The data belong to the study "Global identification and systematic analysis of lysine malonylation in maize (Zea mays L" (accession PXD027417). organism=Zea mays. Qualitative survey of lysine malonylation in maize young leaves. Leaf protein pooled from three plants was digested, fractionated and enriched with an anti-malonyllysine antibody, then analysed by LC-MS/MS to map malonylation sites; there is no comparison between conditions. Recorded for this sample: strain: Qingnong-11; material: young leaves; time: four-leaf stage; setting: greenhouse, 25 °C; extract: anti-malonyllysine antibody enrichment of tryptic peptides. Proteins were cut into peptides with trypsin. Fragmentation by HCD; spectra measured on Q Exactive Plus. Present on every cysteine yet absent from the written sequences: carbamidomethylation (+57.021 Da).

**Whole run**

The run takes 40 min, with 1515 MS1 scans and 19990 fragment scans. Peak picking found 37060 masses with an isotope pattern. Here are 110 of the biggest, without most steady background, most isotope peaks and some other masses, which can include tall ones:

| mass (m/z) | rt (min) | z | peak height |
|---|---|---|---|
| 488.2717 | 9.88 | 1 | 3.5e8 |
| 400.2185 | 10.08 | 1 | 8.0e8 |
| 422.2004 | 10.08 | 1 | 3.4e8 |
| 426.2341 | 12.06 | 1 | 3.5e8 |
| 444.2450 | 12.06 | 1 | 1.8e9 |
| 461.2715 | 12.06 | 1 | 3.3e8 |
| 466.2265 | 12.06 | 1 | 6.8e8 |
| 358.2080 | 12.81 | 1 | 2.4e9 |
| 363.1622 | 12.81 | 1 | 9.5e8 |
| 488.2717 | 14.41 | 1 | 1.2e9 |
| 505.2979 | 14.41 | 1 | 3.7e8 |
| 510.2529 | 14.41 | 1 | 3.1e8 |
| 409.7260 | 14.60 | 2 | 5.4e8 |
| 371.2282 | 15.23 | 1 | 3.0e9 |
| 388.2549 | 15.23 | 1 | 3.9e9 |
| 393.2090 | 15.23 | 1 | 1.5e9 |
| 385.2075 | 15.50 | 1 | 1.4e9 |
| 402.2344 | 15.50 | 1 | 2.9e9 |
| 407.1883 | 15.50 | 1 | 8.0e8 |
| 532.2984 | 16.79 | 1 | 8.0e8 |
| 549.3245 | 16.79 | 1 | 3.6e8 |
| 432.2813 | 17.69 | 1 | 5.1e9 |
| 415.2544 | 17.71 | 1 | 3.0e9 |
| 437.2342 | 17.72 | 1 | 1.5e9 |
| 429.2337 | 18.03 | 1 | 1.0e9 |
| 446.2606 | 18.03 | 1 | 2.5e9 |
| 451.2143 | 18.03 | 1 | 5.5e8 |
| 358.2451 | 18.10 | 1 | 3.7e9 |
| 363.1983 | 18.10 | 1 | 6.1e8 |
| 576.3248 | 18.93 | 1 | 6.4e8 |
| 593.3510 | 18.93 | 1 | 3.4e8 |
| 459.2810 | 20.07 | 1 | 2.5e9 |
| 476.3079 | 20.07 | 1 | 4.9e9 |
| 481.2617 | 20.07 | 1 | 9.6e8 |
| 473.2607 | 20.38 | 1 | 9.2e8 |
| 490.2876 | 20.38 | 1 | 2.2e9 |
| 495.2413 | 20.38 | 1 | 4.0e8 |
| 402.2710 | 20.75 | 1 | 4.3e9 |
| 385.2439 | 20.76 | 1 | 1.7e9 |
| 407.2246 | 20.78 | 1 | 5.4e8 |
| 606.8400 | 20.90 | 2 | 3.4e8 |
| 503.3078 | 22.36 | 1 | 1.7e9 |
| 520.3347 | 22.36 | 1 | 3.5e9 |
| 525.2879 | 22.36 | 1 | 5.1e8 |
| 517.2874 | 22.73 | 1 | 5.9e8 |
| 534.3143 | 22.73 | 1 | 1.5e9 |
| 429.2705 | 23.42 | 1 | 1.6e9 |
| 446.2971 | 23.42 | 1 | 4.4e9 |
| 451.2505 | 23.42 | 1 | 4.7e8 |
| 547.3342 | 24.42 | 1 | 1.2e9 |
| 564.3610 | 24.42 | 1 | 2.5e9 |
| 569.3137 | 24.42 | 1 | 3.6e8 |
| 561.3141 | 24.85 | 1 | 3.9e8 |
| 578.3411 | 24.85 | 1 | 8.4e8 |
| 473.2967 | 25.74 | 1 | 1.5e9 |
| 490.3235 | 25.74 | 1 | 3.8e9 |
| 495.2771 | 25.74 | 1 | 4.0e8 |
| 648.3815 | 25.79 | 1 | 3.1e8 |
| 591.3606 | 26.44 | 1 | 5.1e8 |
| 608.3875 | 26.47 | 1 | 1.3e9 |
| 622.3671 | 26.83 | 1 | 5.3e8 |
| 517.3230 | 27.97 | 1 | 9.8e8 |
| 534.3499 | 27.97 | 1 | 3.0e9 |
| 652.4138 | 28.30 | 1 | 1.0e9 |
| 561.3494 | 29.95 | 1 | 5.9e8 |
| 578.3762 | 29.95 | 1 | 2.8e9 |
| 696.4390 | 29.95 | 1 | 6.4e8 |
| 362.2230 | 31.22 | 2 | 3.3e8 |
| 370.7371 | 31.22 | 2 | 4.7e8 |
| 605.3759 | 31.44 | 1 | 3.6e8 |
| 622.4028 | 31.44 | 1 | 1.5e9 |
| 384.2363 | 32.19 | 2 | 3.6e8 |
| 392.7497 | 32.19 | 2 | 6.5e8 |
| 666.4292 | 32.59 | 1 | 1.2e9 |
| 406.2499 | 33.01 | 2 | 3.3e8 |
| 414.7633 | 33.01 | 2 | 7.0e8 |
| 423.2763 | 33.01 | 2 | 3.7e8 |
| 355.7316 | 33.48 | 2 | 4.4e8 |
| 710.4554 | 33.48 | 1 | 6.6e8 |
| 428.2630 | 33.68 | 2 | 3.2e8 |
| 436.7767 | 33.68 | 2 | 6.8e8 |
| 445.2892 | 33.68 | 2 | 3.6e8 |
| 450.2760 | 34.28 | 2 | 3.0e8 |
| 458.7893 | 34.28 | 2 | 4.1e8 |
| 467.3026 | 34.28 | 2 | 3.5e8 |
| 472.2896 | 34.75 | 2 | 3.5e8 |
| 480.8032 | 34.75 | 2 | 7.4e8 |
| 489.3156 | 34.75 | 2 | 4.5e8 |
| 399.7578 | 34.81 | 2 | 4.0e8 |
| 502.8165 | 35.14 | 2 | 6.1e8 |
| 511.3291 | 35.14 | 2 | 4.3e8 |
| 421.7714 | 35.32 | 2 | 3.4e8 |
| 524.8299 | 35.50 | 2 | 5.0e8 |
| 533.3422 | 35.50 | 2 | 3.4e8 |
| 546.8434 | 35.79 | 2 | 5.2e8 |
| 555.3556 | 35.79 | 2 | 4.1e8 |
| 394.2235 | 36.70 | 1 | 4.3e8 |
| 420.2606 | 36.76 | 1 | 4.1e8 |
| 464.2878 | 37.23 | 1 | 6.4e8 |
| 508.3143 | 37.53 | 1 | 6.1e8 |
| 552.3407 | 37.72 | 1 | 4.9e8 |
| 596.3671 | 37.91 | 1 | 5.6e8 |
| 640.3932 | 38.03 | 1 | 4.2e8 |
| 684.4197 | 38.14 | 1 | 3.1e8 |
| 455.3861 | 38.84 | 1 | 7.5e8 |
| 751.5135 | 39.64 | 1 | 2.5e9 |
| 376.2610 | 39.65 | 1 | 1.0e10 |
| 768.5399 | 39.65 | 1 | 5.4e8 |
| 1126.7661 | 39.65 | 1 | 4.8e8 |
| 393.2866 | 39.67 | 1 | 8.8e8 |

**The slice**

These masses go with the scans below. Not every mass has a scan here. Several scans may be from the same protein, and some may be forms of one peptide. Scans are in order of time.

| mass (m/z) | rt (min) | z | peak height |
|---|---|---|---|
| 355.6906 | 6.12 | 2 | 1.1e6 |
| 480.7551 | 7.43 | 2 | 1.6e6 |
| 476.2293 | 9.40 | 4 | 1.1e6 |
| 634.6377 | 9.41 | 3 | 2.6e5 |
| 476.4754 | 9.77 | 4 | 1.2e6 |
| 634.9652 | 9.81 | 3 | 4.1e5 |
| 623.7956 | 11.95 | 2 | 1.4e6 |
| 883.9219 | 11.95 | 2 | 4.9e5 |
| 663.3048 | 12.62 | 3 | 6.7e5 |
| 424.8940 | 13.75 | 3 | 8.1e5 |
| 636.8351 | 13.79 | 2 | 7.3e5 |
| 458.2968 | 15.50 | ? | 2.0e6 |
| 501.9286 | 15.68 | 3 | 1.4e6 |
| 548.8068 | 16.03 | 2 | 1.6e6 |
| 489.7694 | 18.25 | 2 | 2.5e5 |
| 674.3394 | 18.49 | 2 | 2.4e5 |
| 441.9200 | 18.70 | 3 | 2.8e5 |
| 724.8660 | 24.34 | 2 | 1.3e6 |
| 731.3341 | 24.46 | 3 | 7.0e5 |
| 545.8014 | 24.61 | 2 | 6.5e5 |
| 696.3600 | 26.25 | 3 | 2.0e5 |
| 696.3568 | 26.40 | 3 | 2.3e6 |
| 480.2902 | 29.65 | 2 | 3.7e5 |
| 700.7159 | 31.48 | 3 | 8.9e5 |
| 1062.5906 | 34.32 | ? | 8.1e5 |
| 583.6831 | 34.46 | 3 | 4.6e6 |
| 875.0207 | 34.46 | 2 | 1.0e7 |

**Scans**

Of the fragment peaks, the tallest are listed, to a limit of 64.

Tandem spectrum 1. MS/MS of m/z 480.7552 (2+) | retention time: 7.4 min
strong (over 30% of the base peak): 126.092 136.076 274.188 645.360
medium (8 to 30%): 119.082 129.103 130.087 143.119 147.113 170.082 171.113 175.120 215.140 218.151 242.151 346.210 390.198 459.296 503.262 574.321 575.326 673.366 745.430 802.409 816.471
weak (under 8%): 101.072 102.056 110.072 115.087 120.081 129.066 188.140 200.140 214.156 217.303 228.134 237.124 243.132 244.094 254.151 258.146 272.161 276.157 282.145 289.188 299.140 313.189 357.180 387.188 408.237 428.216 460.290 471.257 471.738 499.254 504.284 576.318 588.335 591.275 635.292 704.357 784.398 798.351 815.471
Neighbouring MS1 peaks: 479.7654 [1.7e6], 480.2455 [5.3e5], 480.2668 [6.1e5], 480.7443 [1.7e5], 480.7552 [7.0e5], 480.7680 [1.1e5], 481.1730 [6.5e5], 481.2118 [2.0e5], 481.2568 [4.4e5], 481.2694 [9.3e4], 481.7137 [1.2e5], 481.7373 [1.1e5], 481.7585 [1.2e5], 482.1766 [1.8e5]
Match: TK[+86.0004]GELGAAK (99%)
From: proline--tRNA ligase (At3g62120_1, A0A3L6FSC1)
Ion assignments: immonium E at 102.06 | y1-H2O at 129.10 | y1-NH3 at 130.09 | y1 at 147.11 | y2-H2O at 200.14 | y2 at 218.15 | int(LGA) at 242.15 | y3-NH3 at 272.16 | y3 at 289.19 | int(LGAA) at 313.19 | y4 at 346.21 | int(GELG) at 357.18 | y5 at 459.30 | y6 at 588.34 | y7 at 645.36

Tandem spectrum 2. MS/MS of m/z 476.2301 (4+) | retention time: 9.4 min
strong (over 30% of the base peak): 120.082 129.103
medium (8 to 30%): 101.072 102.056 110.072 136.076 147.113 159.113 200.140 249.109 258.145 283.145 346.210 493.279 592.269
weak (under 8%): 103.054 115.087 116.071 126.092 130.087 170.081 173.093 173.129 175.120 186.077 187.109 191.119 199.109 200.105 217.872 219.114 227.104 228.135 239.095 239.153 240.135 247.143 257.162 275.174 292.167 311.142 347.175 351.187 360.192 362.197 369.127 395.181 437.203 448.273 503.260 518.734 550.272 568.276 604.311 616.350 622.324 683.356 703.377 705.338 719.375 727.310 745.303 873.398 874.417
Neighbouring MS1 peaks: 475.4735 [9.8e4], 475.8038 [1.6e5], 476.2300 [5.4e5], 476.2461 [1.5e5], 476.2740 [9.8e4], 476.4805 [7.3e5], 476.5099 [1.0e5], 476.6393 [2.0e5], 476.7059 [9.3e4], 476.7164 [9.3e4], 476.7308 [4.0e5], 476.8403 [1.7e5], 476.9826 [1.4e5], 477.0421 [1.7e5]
Match: FYKEEEKNDPEFAQK (99%)
From: Phosphoglycerate kinase (A0A804Q1K1)
Ion assignments: immonium Q at 101.07 | immonium E at 102.06 | immonium F at 120.08 | y1-H2O at 129.10 | y1-NH3 at 130.09 | immonium Y at 136.08 | y1 at 147.11 | int(FA-CO) at 191.12 | int(PE-CO) at 199.11 | int(AQ) at 200.11 | int(FA) at 219.11 | int(PE) at 227.10 | y4(2+) at 247.14 | y2-H2O at 257.16 | y2-NH3 at 258.15 | y2 at 275.17 | a2 at 283.15 | int(YK) at 292.17 | b2 at 311.14 | y3 at 346.21 | int(FAQ) at 347.18 | y6-H2O(2+) at 351.19 | y6(2+) at 360.19 | b9(3+) at 395.18 | y4 at 493.28 | b4-H2O at 550.27 | b4 at 568.28 | b9(2+) at 592.27 | y5-H2O at 604.31 | y5 at 622.32 | y6 at 719.38

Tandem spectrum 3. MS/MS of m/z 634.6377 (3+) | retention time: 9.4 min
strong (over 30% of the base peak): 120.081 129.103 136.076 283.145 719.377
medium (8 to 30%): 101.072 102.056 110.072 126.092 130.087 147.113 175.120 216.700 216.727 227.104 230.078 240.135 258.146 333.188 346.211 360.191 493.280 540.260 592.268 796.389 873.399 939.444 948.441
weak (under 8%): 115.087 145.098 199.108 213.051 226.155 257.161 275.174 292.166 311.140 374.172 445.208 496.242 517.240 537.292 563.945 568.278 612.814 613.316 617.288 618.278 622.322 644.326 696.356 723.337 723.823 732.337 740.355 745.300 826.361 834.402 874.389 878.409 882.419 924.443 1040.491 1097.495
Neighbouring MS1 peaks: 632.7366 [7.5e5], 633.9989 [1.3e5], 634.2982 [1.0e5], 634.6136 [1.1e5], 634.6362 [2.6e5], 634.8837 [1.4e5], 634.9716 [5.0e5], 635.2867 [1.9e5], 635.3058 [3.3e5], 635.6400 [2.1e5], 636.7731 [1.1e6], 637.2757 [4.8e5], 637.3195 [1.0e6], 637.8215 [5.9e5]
The same neutral mass as scan 2, at another charge and at about the same time. Recurring here: scan 2's b9(2+), y1, y2, y3, y4, y5, y6 and y6(2+).
Match: FYKEEEKNDPEFAQK (99%)
From: Phosphoglycerate kinase (A0A804Q1K1)
Ion assignments: immonium Q at 101.07 | immonium E at 102.06 | immonium F at 120.08 | y1-H2O at 129.10 | y1-NH3 at 130.09 | immonium Y at 136.08 | y1 at 147.11 | int(PE-CO) at 199.11 | int(PE) at 227.10 | int(ND) at 230.08 | y2-H2O at 257.16 | y2-NH3 at 258.15 | y2 at 275.17 | a2 at 283.15 | int(YK) at 292.17 | b2 at 311.14 | y3 at 346.21 | y6(2+) at 360.19 | int(PEF) at 374.17 | int(PEFA) at 445.21 | y4 at 493.28 | b4 at 568.28 | b9(2+) at 592.27 | y5 at 622.32 | y6 at 719.38 | y12-H2O(2+) at 723.34 | y12-NH3(2+) at 723.82 | y12(2+) at 732.34 | y13(2+) at 796.39 | b6 at 826.36 | y7 at 834.40 | b14(2+) at 878.41 | y8 at 948.44

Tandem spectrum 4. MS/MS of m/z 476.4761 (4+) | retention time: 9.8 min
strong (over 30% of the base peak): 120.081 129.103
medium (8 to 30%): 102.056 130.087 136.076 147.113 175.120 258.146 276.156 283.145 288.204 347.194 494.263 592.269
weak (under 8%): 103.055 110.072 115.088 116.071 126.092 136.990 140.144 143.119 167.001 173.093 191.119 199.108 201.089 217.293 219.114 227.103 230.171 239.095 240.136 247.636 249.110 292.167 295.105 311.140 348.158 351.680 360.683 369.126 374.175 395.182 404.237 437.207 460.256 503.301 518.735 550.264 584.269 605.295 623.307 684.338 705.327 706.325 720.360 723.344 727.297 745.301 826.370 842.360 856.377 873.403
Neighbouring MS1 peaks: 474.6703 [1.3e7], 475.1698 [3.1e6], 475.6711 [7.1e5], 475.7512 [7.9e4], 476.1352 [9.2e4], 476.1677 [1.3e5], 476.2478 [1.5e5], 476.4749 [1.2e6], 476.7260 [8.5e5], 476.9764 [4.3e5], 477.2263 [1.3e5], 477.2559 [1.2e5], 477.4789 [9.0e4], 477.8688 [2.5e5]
Against scan 2, the neutral mass is about 0.98 Da heavier. The peaks in common include scan 2's b2, b9(2+), b9(3+) and y1. Shifted by that mass, divided by the ion's charge: scan 2's y2 to 276.16, y3 to 347.19, y4 to 494.26, y4(2+) to 247.64, y5 to 623.31.
Match: FYKEEEKNDPEFAQ[+0.9840]K (99%)
From: Phosphoglycerate kinase (A0A804Q1K1)
Ion assignments: immonium E at 102.06 | immonium F at 120.08 | y1-H2O at 129.10 | y1-NH3 at 130.09 | immonium Y at 136.08 | y1 at 147.11 | int(AQ[+0.9840]-CO) at 173.09 | int(FA-CO) at 191.12 | int(PE-CO) at 199.11 | int(AQ[+0.9840]) at 201.09 | int(FA) at 219.11 | int(PE) at 227.10 | y4(2+) at 247.64 | y2-H2O at 258.15 | y2 at 276.16 | a2 at 283.15 | int(YK) at 292.17 | b2 at 311.14 | y3 at 347.19 | int(EFA) at 348.16 | y6-H2O(2+) at 351.68 | y6(2+) at 360.68 | int(PEF) at 374.18 | b9(3+) at 395.18 | y4 at 494.26 | b4-H2O at 550.26 | b9(2+) at 592.27 | y5-H2O at 605.30 | y5 at 623.31 | y6 at 720.36 | b6 at 826.37

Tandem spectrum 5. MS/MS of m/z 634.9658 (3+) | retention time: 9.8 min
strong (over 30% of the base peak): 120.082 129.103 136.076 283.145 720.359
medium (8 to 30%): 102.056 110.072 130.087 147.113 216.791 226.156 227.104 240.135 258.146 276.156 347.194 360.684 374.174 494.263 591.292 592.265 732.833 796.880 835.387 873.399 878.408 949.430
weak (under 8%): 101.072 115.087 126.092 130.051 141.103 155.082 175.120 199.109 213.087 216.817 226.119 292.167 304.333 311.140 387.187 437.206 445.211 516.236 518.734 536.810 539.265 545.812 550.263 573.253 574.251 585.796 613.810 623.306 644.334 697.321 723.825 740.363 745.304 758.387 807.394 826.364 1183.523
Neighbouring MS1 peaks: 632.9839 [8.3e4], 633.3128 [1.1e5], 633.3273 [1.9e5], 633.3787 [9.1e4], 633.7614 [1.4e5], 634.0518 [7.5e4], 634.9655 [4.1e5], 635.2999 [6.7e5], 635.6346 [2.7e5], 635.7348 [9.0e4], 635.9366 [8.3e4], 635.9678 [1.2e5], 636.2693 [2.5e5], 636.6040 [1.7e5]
Same neutral mass as scan 4, in a different charge state and at about the same time. The peaks in common include scan 4's b9(2+), y1, y2, y3, y4, y5, y6 and y6(2+).
Match: FYKEEEKNDPEFAQ[+0.9840]K (99%)
From: Phosphoglycerate kinase (A0A804Q1K1)
Ion assignments: immonium E at 102.06 | immonium F at 120.08 | y1-H2O at 129.10 | y1-NH3 at 130.09 | immonium Y at 136.08 | y1 at 147.11 | int(PE-CO) at 199.11 | int(DP) at 213.09 | int(PE) at 227.10 | y2-H2O at 258.15 | y2 at 276.16 | a2 at 283.15 | int(YK) at 292.17 | b2 at 311.14 | y3 at 347.19 | y6(2+) at 360.68 | int(PEF) at 374.17 | int(KEE) at 387.19 | int(PEFA) at 445.21 | y4 at 494.26 | int(KEEE) at 516.24 | y9(2+) at 539.27 | b4-H2O at 550.26 | int(PEFAQ[+0.9840]) at 574.25 | b9(2+) at 592.27 | y5 at 623.31 | b5 at 697.32 | y6 at 720.36 | y12-H2O(2+) at 723.83 | y12(2+) at 732.83 | y13(2+) at 796.88 | b6 at 826.36 | y7 at 835.39 | y14(2+) at 878.41 | y8 at 949.43 | b9 at 1183.52

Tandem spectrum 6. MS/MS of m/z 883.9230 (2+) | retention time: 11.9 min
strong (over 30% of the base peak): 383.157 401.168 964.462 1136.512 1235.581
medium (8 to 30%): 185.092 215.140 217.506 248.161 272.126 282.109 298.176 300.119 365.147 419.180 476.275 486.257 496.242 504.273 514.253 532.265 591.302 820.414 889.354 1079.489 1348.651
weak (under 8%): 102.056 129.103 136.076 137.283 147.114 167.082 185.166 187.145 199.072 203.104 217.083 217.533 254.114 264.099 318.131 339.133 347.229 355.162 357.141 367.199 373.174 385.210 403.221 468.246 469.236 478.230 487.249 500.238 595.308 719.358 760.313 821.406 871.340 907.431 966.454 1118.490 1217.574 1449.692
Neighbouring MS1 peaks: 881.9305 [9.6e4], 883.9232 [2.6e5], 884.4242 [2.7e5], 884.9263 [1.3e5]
Match: ESTTIVGDGSTQDEVTK (99%)
From: a variant or close relative of Chaperonin 60 subunit beta 2 chloroplastic (ZEAMMB73_Zm00001d045544, C0PHP3)
Ion assignments: a1 at 102.06 | y1-H2O at 129.10 | y1 at 147.11 | int(TT-H2O) at 185.09 | int(TI-CO) at 187.15 | b2-H2O at 199.07 | int(TT) at 203.10 | int(TI) at 215.14 | b2 at 217.08 | y2 at 248.16 | int(VGD) at 272.13 | b3-H2O at 300.12 | b3 at 318.13 | y3 at 347.23 | int(IVGD) at 385.21 | b4-H2O at 401.17 | int(STTI) at 403.22 | b4 at 419.18 | y4 at 476.28 | a5 at 504.27 | b5-H2O at 514.25 | b5 at 532.27 | y5 at 591.30 | y6 at 719.36 | y7 at 820.41 | y7+i at 821.41 | y8 at 907.43 | y9 at 964.46 | y10 at 1079.49 | y11-H2O at 1118.49 | y11 at 1136.51 | y12-H2O at 1217.57 | y12 at 1235.58 | y13 at 1348.65

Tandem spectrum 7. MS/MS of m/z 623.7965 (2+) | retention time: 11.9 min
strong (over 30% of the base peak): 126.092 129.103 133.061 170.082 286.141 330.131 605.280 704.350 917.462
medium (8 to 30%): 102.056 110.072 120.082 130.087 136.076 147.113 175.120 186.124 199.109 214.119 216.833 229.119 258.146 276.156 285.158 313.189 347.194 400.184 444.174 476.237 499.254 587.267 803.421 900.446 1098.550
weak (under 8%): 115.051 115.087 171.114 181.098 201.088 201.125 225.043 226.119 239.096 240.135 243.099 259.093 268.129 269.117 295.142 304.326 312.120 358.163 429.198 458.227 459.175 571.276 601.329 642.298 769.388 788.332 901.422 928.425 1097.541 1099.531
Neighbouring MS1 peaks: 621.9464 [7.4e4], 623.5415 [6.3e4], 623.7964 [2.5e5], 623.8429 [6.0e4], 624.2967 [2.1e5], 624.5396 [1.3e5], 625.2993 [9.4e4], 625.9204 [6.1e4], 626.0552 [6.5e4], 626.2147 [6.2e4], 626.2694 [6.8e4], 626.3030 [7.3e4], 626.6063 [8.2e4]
Match: DK[+86.0004]NVVEEAEK (99%)
From: Uncharacterized protein (A0A804MXF4)
Ion assignments: immonium E at 102.06 | y1-H2O at 129.10 | y1-NH3 at 130.09 | y1 at 147.11 | y2-H2O at 258.15 | y2 at 276.16 | b2-H2O at 312.12 | int(NVV) at 313.19 | b2 at 330.13 | y3 at 347.19 | int(VEE) at 358.16 | int(VEEA) at 429.20 | b3 at 444.17 | y4-H2O at 458.23 | int(EEAE) at 459.18 | y4 at 476.24 | y5-H2O at 587.27 | y5 at 605.28 | y6 at 704.35 | y7 at 803.42 | y8 at 917.46

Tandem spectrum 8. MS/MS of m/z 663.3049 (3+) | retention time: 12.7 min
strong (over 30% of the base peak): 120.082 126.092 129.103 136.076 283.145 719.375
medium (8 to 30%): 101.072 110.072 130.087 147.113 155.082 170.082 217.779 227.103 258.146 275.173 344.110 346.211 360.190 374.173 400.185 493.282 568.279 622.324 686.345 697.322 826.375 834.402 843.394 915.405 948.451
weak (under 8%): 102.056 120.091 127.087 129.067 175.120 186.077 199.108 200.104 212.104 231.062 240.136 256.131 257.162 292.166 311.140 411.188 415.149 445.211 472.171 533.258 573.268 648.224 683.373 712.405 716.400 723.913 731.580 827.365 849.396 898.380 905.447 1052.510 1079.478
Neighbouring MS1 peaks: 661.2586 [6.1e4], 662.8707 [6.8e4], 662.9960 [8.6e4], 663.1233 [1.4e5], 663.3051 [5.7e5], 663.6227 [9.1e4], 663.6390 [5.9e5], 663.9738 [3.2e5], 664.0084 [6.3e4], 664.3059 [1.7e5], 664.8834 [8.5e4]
Against scan 2, the neutral mass is about 86.00 Da heavier. Shared peaks include scan 2's b4, y1, y2, y3, y4, y5, y6 and y6(2+).
Match: FYKEEEK[+86.0004]NDPEFAQK (99%)
From: Phosphoglycerate kinase (A0A804Q1K1)
Ion assignments: immonium Q at 101.07 | immonium E at 102.06 | immonium F at 120.08 | y1-H2O at 129.10 | y1-NH3 at 130.09 | immonium Y at 136.08 | y1 at 147.11 | int(PE-CO) at 199.11 | int(AQ) at 200.10 | int(PE) at 227.10 | y2-H2O at 257.16 | y2-NH3 at 258.15 | y2 at 275.17 | a2 at 283.15 | int(YK) at 292.17 | b2 at 311.14 | y3 at 346.21 | y6(2+) at 360.19 | int(PEF) at 374.17 | int(PEFA) at 445.21 | y4 at 493.28 | b4 at 568.28 | y9-NH3(2+) at 573.27 | y5 at 622.32 | b5 at 697.32 | y6 at 719.38 | b6 at 826.38 | b6+i at 827.37 | y7 at 834.40 | y8 at 948.45

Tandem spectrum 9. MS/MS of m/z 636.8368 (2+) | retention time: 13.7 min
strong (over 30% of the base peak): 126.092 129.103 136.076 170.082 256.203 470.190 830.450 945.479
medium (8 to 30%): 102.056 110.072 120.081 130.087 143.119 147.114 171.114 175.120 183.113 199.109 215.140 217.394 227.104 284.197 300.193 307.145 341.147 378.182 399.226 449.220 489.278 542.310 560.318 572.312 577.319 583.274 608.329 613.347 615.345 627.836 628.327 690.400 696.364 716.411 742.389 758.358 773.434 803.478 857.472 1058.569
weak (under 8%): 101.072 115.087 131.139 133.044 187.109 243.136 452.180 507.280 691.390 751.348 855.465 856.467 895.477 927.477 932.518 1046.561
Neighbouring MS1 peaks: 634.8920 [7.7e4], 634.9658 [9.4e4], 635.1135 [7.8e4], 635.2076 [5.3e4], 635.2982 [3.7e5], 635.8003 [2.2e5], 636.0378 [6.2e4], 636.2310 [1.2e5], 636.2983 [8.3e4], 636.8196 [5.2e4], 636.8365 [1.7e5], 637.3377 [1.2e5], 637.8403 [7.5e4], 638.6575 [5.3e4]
Match: K[+86.0004]LDGGGVASGGLR (95%)
From: 3-deoxy-8-phosphooctulonate synthase (LOC100191165, B4F7V1)
Ion assignments: y1 at 175.12 | a1 at 187.11 | a2 at 300.19 | y5 at 489.28 | y6-H2O at 542.31 | y6 at 560.32 | precursor-H2O(2+) at 627.84 | precursor-NH3(2+) at 628.33 | y8 at 716.41 | y9 at 773.43 | y10 at 830.45 | y11-H2O at 927.48 | y11 at 945.48 | y12 at 1058.57

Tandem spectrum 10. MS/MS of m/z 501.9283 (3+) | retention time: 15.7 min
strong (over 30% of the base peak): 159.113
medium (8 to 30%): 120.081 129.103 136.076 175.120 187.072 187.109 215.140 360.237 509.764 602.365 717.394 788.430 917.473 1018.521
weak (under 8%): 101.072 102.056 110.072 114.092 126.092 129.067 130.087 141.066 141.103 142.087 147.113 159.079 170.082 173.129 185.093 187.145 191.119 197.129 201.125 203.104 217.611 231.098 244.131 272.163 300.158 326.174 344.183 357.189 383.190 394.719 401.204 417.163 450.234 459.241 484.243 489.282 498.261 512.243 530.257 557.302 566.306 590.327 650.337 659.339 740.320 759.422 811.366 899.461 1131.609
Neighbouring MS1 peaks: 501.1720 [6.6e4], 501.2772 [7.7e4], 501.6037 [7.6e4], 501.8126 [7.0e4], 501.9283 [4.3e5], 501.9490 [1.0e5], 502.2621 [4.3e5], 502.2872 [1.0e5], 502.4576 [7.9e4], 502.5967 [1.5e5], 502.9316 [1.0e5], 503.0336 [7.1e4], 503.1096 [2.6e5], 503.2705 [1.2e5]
Match: SVGELTEADLEGKR (99%)
From: Phosphoglycerate kinase (A0A804Q1K1)
Ion assignments: immonium E at 102.06 | int(GE-CO) at 159.08 | a2 at 159.11 | y1 at 175.12 | int(GE) at 187.07 | b2 at 187.11 | int(LT-CO) at 187.15 | int(LT-H2O) at 197.13 | int(TE-CO) at 203.10 | int(LT) at 215.14 | int(TE) at 231.10 | b3 at 244.13 | int(GEL) at 300.16 | int(ELT-H2O) at 326.17 | int(ELT) at 344.18 | y3 at 360.24 | y7(2+) at 394.72 | int(GELT) at 401.20 | int(TEAD) at 417.16 | y8-H2O(2+) at 450.23 | y8(2+) at 459.24 | y4 at 489.28 | y9(2+) at 509.76 | y10-H2O(2+) at 557.30 | y10(2+) at 566.31 | y5 at 602.37 | y12-H2O(2+) at 650.34 | y12(2+) at 659.34 | y6 at 717.39 | y7 at 788.43 | y8-H2O at 899.46 | y8 at 917.47 | y9 at 1018.52 | y10 at 1131.61

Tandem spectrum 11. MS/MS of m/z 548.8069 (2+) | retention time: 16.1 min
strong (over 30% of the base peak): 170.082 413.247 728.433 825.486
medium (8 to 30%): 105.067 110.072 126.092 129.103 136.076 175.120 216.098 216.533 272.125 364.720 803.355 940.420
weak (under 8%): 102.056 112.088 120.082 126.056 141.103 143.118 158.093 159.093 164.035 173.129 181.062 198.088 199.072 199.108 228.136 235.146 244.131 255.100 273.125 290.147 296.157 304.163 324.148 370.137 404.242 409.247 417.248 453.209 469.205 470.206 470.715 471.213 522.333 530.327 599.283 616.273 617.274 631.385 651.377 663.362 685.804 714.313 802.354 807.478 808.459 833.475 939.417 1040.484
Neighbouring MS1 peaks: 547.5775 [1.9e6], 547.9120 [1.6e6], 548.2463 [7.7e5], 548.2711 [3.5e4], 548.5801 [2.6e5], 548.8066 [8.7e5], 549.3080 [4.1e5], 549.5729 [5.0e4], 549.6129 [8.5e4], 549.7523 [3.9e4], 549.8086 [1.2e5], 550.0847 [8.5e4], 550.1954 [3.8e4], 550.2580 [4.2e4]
Match: GK[+86.0004]PPTLIER (99%)
From: Putative acetyl-CoA acetyltransferase cytosolic 2 (ZEAMMB73_Zm00001d029416, A0A317YCQ1)
Ion assignments: immonium E at 102.06 | immonium R-NH3 at 112.09 | y1-NH3 at 158.09 | y1 at 175.12 | int(PT) at 199.11 | a2 at 244.13 | b2-NH3 at 255.10 | b2 at 272.13 | b2+i at 273.13 | int(PPT) at 296.16 | y2 at 304.16 | y6(2+) at 364.72 | y7-H2O(2+) at 404.24 | int(PPTL) at 409.25 | y7(2+) at 413.25 | y3 at 417.25 | int(PPTLI) at 522.33 | y4 at 530.33 | y5 at 631.39 | int(PPTLIE) at 651.38 | y6 at 728.43 | y7-H2O at 807.48 | y7-NH3 at 808.46 | y7 at 825.49

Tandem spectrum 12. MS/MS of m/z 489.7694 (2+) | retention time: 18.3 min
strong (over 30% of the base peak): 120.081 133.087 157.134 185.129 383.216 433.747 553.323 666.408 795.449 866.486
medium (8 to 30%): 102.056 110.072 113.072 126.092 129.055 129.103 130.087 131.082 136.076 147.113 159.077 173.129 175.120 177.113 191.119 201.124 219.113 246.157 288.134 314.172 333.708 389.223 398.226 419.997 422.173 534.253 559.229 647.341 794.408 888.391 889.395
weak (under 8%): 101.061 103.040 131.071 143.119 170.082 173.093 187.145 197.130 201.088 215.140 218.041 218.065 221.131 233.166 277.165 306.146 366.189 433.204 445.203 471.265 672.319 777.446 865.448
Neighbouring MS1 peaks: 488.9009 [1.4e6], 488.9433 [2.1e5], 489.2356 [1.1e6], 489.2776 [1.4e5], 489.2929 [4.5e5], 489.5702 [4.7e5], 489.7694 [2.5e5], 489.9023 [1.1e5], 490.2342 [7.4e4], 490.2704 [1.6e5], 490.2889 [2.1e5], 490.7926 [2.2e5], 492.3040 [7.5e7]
Match: LAFITGNDK (95%)
From: ribose-5-phosphate isomerase (ZEAMMB73_Zm00001d013135, A0A1D6GG75)
Ion assignments: immonium F at 120.08 | y1-H2O at 129.10 | y1-NH3 at 130.09 | y1 at 147.11 | a2 at 157.13 | b2 at 185.13 | y4 at 433.20 | y5 at 534.25 | y6 at 647.34 | y7 at 794.41 | y8 at 865.45

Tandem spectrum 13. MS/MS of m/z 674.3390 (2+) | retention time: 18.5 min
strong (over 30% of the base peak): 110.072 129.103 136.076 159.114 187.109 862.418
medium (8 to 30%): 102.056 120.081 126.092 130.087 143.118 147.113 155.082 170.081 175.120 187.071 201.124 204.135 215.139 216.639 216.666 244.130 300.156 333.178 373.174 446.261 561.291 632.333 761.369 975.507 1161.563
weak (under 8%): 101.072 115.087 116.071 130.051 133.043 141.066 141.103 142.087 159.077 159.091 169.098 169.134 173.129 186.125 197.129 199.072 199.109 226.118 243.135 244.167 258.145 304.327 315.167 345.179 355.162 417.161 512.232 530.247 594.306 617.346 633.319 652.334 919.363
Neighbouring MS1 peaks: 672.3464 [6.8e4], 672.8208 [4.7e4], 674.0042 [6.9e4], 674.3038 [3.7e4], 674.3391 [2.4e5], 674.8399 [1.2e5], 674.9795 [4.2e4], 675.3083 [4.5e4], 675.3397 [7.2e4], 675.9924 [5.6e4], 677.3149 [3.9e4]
Compared with scan 10, the neutral mass is about 156.10 Da lighter. Shared peaks include that scan's b2 and b3. Shifted by that mass: that scan's y3 to 204.14 (y2 here), y4 to 333.18 (y3 here), y5 to 446.26 (y4 here), y6 to 561.29 (y5 here), y7 to 632.33 (y6 here).
Match: SVGELTEADLEGK (99%)
From: Phosphoglycerate kinase (A0A804Q1K1)
Ion assignments: immonium E at 102.06 | y1-H2O at 129.10 | y1-NH3 at 130.09 | y1 at 147.11 | int(GE-CO) at 159.08 | a2 at 159.11 | b2-H2O at 169.10 | y2-H2O at 186.13 | int(GE) at 187.07 | b2 at 187.11 | int(LT-H2O) at 197.13 | y2 at 204.14 | int(LT) at 215.14 | b3-H2O at 226.12 | int(EL) at 243.14 | b3 at 244.13 | int(GEL) at 300.16 | y3-H2O at 315.17 | y3 at 333.18 | a4 at 345.18 | b4-H2O at 355.16 | b4 at 373.17 | int(TEAD) at 417.16 | y4 at 446.26 | y5 at 561.29 | y6 at 632.33 | y7 at 761.37 | y8 at 862.42 | y9 at 975.51 | y11 at 1161.56

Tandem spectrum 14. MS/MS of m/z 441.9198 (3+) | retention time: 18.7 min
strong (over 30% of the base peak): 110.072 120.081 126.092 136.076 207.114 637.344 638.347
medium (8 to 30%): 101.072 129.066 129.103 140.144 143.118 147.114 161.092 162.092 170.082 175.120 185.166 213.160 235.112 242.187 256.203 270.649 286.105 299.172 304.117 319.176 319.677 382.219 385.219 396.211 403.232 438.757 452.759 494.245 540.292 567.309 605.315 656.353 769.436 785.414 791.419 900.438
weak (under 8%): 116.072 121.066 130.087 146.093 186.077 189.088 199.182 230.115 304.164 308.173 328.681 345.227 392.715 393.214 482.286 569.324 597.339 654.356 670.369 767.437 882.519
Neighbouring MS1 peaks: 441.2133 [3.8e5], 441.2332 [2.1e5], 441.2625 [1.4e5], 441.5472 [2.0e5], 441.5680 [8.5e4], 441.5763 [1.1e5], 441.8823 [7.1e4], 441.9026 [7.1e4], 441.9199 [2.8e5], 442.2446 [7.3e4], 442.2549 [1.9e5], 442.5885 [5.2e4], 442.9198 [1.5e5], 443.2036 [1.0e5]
Match: GAK[+86.0004]VILSSHLGR (90%)
From: Phosphoglycerate kinase (A0A804Q1K1)
Ion assignments: a2 at 101.07 | immonium H at 110.07 | b2 at 129.07 | y1 at 175.12 | int(HLG) at 308.17 | y6-H2O(2+) at 319.68 | y6(2+) at 328.68 | y3 at 345.23 | y7(2+) at 385.22 | y4 at 482.29 | y5 at 569.32 | y6-H2O at 638.35 | y6 at 656.35 | y7 at 769.44 | y8 at 882.52

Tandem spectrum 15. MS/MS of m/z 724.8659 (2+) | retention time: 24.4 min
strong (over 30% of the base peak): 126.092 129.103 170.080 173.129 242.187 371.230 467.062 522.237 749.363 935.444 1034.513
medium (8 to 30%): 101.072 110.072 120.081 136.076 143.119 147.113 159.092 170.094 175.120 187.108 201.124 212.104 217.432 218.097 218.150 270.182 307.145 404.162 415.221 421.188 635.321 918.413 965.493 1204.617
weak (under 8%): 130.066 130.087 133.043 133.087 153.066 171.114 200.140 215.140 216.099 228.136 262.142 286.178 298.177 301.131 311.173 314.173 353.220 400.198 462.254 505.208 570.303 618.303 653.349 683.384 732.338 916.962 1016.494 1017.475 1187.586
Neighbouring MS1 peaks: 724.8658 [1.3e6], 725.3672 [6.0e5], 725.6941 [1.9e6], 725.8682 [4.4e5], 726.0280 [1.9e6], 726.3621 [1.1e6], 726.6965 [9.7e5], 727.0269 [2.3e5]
Match: TVK[+86.0004]VWNLTNCK (99%)
From: Guanine nucleotide-binding protein beta subunit-like protein (LOC100280585, B6SJ21)
Ion assignments: y1-H2O at 129.10 | y1-NH3 at 130.09 | immonium C(cam) at 133.04 | y1 at 147.11 | immonium W at 159.09 | a2 at 173.13 | int(NL-CO) at 200.14 | b2 at 201.12 | int(LT) at 215.14 | int(TN) at 216.10 | int(NL) at 228.14 | int(VK[+86.0004]-CO) at 286.18 | int(WN) at 301.13 | y2 at 307.15 | int(VK[+86.0004]) at 314.17 | int(VWN) at 400.20 | y3-NH3 at 404.16 | b3 at 415.22 | y3 at 421.19 | y4-NH3 at 505.21 | y4 at 522.24 | y5 at 635.32 | y6-NH3 at 732.34 | y6 at 749.36 | y7-NH3 at 918.41 | y7 at 935.44 | y8-H2O at 1016.49 | y8 at 1034.51

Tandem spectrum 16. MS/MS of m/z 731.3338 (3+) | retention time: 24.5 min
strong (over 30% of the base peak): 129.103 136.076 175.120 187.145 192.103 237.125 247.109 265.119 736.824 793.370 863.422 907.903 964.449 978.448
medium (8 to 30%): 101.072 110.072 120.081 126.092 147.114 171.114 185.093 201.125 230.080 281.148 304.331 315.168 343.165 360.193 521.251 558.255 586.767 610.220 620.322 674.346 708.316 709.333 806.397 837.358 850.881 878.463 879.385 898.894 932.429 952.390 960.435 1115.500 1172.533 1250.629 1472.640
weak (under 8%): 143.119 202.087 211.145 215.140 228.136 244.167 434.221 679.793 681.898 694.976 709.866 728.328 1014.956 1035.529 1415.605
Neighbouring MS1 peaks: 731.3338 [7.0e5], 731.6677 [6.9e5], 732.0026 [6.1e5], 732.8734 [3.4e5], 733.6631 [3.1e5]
Match: YTIGGDLGGGEGHN[+0.9840]GWVSCVR (99%)
From: Guanine nucleotide-binding protein beta subunit-like protein (LOC100280585, B6SJ21)
Ion assignments: immonium H at 110.07 | immonium Y at 136.08 | int(IG-CO) at 143.12 | int(IG) at 171.11 | y1 at 175.12 | int(TI-CO) at 187.15 | int(TI) at 215.14 | int(IGG) at 228.14 | int(GGD) at 230.08 | a2 at 237.13 | b2-H2O at 247.11 | b2 at 265.12 | int(IGGD) at 343.17 | b3-H2O at 360.19 | y3 at 434.22 | y4 at 521.25 | y9(2+) at 558.26 | y10(2+) at 586.77 | y5 at 620.32 | y12(2+) at 679.79 | y13(2+) at 708.32 | y14(2+) at 736.82 | y15(2+) at 793.37 | y6 at 806.40 | y16(2+) at 850.88 | y7 at 863.42 | y17(2+) at 879.39 | y18-H2O(2+) at 898.89 | y18(2+) at 907.90 | y8-H2O at 960.44 | y19(2+) at 964.45 | y8 at 978.45 | y20(2+) at 1014.96 | y9 at 1115.50 | y10 at 1172.53 | y13 at 1415.61 | y14 at 1472.64

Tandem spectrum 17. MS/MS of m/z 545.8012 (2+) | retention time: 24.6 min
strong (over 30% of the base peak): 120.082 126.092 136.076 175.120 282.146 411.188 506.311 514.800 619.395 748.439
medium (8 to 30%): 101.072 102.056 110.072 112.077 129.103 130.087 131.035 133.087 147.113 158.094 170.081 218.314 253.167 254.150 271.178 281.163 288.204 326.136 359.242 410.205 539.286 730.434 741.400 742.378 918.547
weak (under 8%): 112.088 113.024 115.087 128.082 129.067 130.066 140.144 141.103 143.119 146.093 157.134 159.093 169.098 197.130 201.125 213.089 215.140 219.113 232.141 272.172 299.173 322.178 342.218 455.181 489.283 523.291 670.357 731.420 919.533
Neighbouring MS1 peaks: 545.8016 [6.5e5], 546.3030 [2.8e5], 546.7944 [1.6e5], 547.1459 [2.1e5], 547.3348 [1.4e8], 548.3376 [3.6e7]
Match: QK[+86.0004]EIFALR (98%)
From: Succinate--CoA ligase [ADP-forming] subunit beta, mitochondrial (ZEAMMB73_Zm00001d051129, A0A1D6Q567)
Ion assignments: a1 at 101.07 | immonium E at 102.06 | immonium R-NH3 at 112.09 | immonium F at 120.08 | y1-NH3 at 158.09 | y1 at 175.12 | y2-NH3 at 271.18 | y2 at 288.20 | b2-NH3 at 326.14 | y3-NH3 at 342.22 | y3 at 359.24 | b3-NH3 at 455.18 | y4-NH3 at 489.28 | y4 at 506.31 | y5 at 619.40 | y6-H2O at 730.43 | y6 at 748.44

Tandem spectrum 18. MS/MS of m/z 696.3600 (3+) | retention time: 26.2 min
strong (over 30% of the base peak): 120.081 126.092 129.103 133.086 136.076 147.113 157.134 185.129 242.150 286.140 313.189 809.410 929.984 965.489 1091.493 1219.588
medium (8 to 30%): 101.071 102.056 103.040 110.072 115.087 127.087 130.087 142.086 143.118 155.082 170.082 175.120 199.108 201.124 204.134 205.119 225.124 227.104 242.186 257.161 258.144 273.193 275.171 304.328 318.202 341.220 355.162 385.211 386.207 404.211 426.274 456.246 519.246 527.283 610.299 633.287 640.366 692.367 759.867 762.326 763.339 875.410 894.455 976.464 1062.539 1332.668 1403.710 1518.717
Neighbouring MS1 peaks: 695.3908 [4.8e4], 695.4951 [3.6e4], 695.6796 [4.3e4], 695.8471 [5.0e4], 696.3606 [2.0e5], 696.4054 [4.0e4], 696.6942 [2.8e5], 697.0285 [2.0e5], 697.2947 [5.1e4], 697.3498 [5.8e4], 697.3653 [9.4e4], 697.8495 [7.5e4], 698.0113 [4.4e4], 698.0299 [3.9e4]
Match: LAAK[+86.0004]VDAIKDTLENDEQK (99%)
From: Chaperonin 60 subunit beta 2 chloroplastic (ZEAMMB73_Zm00001d045544, C0PHP3)
Ion assignments: immonium Q at 101.07 | immonium E at 102.06 | y1-H2O at 129.10 | y1-NH3 at 130.09 | y1 at 147.11 | a2 at 157.13 | b2 at 185.13 | y2-H2O at 257.16 | y2-NH3 at 258.14 | y2 at 275.17 | int(VDA) at 286.14 | int(AK[+86.0004]V) at 385.21 | y3-H2O at 386.21 | y3 at 404.21 | int(AAK[+86.0004]V) at 456.25 | y4 at 519.25 | y10(2+) at 610.30 | y5 at 633.29 | y13(2+) at 759.87 | y6 at 762.33 | y6+i at 763.34 | y14(2+) at 809.41 | y7 at 875.41 | y8 at 976.46 | y9 at 1091.49 | y10 at 1219.59 | y11 at 1332.67 | y12 at 1403.71 | y13 at 1518.72

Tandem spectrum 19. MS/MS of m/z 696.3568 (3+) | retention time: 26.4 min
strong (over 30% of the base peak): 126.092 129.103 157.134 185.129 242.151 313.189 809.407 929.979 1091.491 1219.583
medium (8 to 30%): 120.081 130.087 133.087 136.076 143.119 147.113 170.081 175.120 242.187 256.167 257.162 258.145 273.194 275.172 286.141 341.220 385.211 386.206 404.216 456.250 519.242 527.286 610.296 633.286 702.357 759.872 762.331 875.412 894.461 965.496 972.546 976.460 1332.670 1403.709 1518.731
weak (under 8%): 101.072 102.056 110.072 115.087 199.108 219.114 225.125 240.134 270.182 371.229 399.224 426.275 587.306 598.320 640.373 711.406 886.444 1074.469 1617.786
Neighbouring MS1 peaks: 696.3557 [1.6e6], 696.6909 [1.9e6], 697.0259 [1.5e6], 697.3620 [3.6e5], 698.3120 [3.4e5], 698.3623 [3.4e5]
The same precursor as scan 18 and at about the same time. Recurring here: that scan's y9, y10, y10(2+), y11, y12, y13, y13(2+) and y14(2+).
Match: LAAK[+86.0004]VDAIKDTLENDEQK (99%)
From: Chaperonin 60 subunit beta 2 chloroplastic (ZEAMMB73_Zm00001d045544, C0PHP3)
Ion assignments: immonium Q at 101.07 | immonium E at 102.06 | y1-H2O at 129.10 | y1-NH3 at 130.09 | y1 at 147.11 | a2 at 157.13 | b2 at 185.13 | int(IK) at 242.19 | b3 at 256.17 | y2-H2O at 257.16 | y2-NH3 at 258.15 | y2 at 275.17 | int(AK[+86.0004]) at 286.14 | int(AK[+86.0004]V) at 385.21 | y3-H2O at 386.21 | int(VDAI) at 399.22 | y3 at 404.22 | int(AAK[+86.0004]V) at 456.25 | y4 at 519.24 | b11-NH3(2+) at 598.32 | y10(2+) at 610.30 | y5 at 633.29 | y12(2+) at 702.36 | y13(2+) at 759.87 | y6 at 762.33 | y14(2+) at 809.41 | y7 at 875.41 | y8 at 976.46 | y9-NH3 at 1074.47 | y9 at 1091.49 | y10 at 1219.58 | y11 at 1332.67 | y12 at 1403.71 | y13 at 1518.73

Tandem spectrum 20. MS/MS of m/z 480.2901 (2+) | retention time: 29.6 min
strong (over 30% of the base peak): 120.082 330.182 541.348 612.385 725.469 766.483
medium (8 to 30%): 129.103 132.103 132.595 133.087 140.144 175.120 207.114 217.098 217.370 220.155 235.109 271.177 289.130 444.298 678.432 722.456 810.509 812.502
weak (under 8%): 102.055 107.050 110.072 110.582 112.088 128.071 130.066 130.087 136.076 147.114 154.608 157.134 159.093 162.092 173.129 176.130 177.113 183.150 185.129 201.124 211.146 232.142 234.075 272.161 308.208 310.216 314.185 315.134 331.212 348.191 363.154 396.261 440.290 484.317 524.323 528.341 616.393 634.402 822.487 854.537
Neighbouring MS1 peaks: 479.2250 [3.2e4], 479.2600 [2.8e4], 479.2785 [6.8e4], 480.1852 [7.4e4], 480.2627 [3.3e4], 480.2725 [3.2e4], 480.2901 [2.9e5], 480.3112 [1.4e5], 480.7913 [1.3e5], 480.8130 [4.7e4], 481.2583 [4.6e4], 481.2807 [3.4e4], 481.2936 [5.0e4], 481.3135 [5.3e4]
Match: FSLAPLVGR (99%)
From: Phosphoglycerate kinase (A0A804Q1K1)
Ion assignments: immonium R-NH3 at 112.09 | immonium F at 120.08 | int(LA-CO) at 157.13 | int(SL-CO) at 173.13 | y1 at 175.12 | int(PL-CO) at 183.15 | int(LA) at 185.13 | int(SL) at 201.12 | a2 at 207.11 | int(PL) at 211.15 | b2-H2O at 217.10 | y2 at 232.14 | b2 at 235.11 | y5(2+) at 271.18 | int(SLA) at 272.16 | int(PLV) at 310.22 | y3-NH3 at 314.19 | b3-H2O at 330.18 | y3 at 331.21 | b3 at 348.19 | y4 at 444.30 | y5-NH3 at 524.32 | y5 at 541.35 | y6 at 612.39 | y7 at 725.47 | y8 at 812.50

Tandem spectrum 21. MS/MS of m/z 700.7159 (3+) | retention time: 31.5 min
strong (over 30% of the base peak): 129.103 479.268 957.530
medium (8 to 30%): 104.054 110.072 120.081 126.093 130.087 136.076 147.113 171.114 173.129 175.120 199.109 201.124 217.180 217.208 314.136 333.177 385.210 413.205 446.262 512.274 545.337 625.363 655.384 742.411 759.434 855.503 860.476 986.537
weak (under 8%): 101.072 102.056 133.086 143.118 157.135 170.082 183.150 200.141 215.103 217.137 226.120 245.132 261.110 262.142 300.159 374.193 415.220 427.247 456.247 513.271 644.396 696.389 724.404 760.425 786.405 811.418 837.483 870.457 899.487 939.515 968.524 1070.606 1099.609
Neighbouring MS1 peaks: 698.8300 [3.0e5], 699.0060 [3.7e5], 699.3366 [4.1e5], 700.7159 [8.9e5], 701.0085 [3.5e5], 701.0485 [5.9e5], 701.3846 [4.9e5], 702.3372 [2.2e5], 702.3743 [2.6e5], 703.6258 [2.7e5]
Match: AKEK[+86.0004]GVSLMLPTDVVIADK (85%) / AK[+86.0004]EKGVSLMLPTDVVIADK (10%)
Same sequence; the site is what is uncertain.
From: Phosphoglycerate kinase (A0A804Q1K1)
Ion assignments for the first candidate: immonium E at 102.06 | immonium M at 104.05 | y1-H2O at 129.10 | y1-NH3 at 130.09 | y1 at 147.11 | int(PT-CO) at 171.11 | int(SL-CO) at 173.13 | int(PT) at 199.11 | b2 at 200.14 | int(SL) at 201.12 | int(DV) at 215.10 | int(LM-CO) at 217.14 | int(LM) at 245.13 | y2 at 262.14 | int(IAD) at 300.16 | int(PTD) at 314.14 | y3 at 333.18 | int(PTDV) at 413.21 | int(TDVV) at 415.22 | y4 at 446.26 | y9(2+) at 479.27 | int(PTDVV) at 512.27 | int(PTDVV)+i at 513.27 | y5 at 545.34 | int(PTDVVI) at 625.36 | y6 at 644.40 | y7-NH3 at 742.41 | y7 at 759.43 | y7+i at 760.43 | b7 at 786.41 | y8 at 860.48 | b8 at 899.49 | y9-H2O at 939.52 | y9 at 957.53 | b18-H2O(2+) at 968.52 | y10 at 1070.61

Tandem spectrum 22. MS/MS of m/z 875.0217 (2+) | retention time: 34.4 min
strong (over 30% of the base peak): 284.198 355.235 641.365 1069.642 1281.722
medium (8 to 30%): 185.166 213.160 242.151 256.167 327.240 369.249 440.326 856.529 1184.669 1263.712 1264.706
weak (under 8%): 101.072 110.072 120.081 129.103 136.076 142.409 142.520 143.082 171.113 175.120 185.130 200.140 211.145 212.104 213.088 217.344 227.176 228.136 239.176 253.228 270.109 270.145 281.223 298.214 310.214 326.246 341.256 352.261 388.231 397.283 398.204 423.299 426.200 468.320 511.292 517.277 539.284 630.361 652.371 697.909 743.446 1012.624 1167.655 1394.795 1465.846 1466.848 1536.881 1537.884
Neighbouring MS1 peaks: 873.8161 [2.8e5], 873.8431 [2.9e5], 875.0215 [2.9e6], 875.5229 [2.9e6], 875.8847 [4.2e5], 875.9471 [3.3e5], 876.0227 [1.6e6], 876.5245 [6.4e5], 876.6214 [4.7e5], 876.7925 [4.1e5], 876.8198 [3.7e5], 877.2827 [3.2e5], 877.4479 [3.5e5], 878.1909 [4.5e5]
Match: LVAALPN[+0.9840]GGVLLLENVR (99%)
From: Phosphoglycerate kinase (A0A804Q1K1)
Ion assignments: int(AA) at 143.08 | int(VA) at 171.11 | y1 at 175.12 | int(AL) at 185.13 | a2 at 185.17 | int(LP) at 211.15 | int(PN[+0.9840]) at 213.09 | b2 at 213.16 | int(LL) at 227.18 | int(VAA) at 242.15 | int(AAL) at 256.17 | int(PN[+0.9840]G) at 270.11 | b3 at 284.20 | int(VLL) at 326.25 | a4 at 327.24 | b4 at 355.24 | y3 at 388.23 | int(PN[+0.9840]GGV) at 426.20 | a5 at 440.33 | b5 at 468.32 | y4 at 517.28 | int(PN[+0.9840]GGVL) at 539.28 | y5 at 630.36 | y12(2+) at 641.37 | y13(2+) at 697.91 | y6 at 743.45 | y7 at 856.53 | y9 at 1012.62 | y10 at 1069.64 | y11 at 1184.67 | y12-H2O at 1263.71 | y12-NH3 at 1264.71 | y12 at 1281.72 | y13 at 1394.80 | y14 at 1465.85 | y14+i at 1466.85 | y15 at 1536.88 | y15+i at 1537.88

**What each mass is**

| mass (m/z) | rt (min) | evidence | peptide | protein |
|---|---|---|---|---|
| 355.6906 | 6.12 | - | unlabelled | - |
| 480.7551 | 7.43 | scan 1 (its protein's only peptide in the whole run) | TK[+86.0004]GELGAAK | proline--tRNA ligase (A0A3L6FSC1) (rests on one peptide) |
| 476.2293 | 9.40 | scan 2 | FYKEEEKNDPEFAQK | Phosphoglycerate kinase (A0A804Q1K1) |
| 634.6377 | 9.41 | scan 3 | FYKEEEKNDPEFAQK | Phosphoglycerate kinase (A0A804Q1K1) |
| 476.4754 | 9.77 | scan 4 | FYKEEEKNDPEFAQ[+0.9840]K | Phosphoglycerate kinase (A0A804Q1K1) |
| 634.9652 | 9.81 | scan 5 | FYKEEEKNDPEFAQ[+0.9840]K | Phosphoglycerate kinase (A0A804Q1K1) |
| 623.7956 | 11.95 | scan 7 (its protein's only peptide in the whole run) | DK[+86.0004]NVVEEAEK | Uncharacterized protein (A0A804MXF4) (rests on one peptide) |
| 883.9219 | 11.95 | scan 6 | ESTTIVGDGSTQDEVTK | a variant or close relative of Chaperonin 60 subunit beta 2 chloroplastic (C0PHP3) |
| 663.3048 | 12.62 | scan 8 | FYKEEEK[+86.0004]NDPEFAQK | Phosphoglycerate kinase (A0A804Q1K1) |
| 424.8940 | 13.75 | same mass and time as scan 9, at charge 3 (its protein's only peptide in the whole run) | K[+86.0004]LDGGGVASGGLR | 3-deoxy-8-phosphooctulonate synthase (B4F7V1) (rests on one peptide) |
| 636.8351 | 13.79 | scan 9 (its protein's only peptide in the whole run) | K[+86.0004]LDGGGVASGGLR | 3-deoxy-8-phosphooctulonate synthase (B4F7V1) (rests on one peptide) |
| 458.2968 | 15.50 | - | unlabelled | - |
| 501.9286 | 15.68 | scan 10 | SVGELTEADLEGKR | Phosphoglycerate kinase (A0A804Q1K1) |
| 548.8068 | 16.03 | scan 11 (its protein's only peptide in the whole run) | GK[+86.0004]PPTLIER | Putative acetyl-CoA acetyltransferase cytosolic 2 (A0A317YCQ1) (rests on one peptide) |
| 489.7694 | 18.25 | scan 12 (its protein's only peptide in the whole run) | LAFITGNDK | ribose-5-phosphate isomerase (A0A1D6GG75) (rests on one peptide) |
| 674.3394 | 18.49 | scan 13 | SVGELTEADLEGK | Phosphoglycerate kinase (A0A804Q1K1) |
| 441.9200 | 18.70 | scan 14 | GAK[+86.0004]VILSSHLGR | Phosphoglycerate kinase (A0A804Q1K1) |
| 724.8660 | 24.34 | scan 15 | TVK[+86.0004]VWNLTNCK | Guanine nucleotide-binding protein beta subunit-like protein (B6SJ21) |
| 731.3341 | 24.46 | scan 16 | YTIGGDLGGGEGHN[+0.9840]GWVSCVR | Guanine nucleotide-binding protein beta subunit-like protein (B6SJ21) |
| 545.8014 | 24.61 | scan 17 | QK[+86.0004]EIFALR | Succinate--CoA ligase [ADP-forming] subunit beta, mitochondrial (A0A1D6Q567) |
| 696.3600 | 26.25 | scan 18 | LAAK[+86.0004]VDAIKDTLENDEQK | Chaperonin 60 subunit beta 2 chloroplastic (C0PHP3) |
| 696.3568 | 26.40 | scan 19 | LAAK[+86.0004]VDAIKDTLENDEQK | Chaperonin 60 subunit beta 2 chloroplastic (C0PHP3) |
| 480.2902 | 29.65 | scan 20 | FSLAPLVGR | Phosphoglycerate kinase (A0A804Q1K1) |
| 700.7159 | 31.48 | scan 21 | AKEK[+86.0004]GVSLMLPTDVVIADK (site uncertain) | Phosphoglycerate kinase (A0A804Q1K1) |
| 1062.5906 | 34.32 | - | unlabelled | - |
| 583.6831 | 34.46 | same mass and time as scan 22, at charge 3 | LVAALPN[+0.9840]GGVLLLENVR | Phosphoglycerate kinase (A0A804Q1K1) |
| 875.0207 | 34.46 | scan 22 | LVAALPN[+0.9840]GGVLLLENVR | Phosphoglycerate kinase (A0A804Q1K1) |

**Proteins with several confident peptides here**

- Scans 2, 3, 4, 5, 8, 10, 13, 14, 20, 21 and 22: 7 peptides of Phosphoglycerate kinase (A0A804Q1K1). These scans cover residues 80-93, 130-141, 149-157, 180-211 and 332-350 of its 483 residues.
- Scans 6, 18 and 19: 2 peptides of Chaperonin 60 subunit beta 2 chloroplastic (ZEAMMB73_Zm00001d045544, C0PHP3) or of its close relatives.
- Scans 15 and 16: 2 peptides of Guanine nucleotide-binding protein beta subunit-like protein (LOC100280585, B6SJ21). These scans cover residues 152-172 and 190-200 of its 334 residues.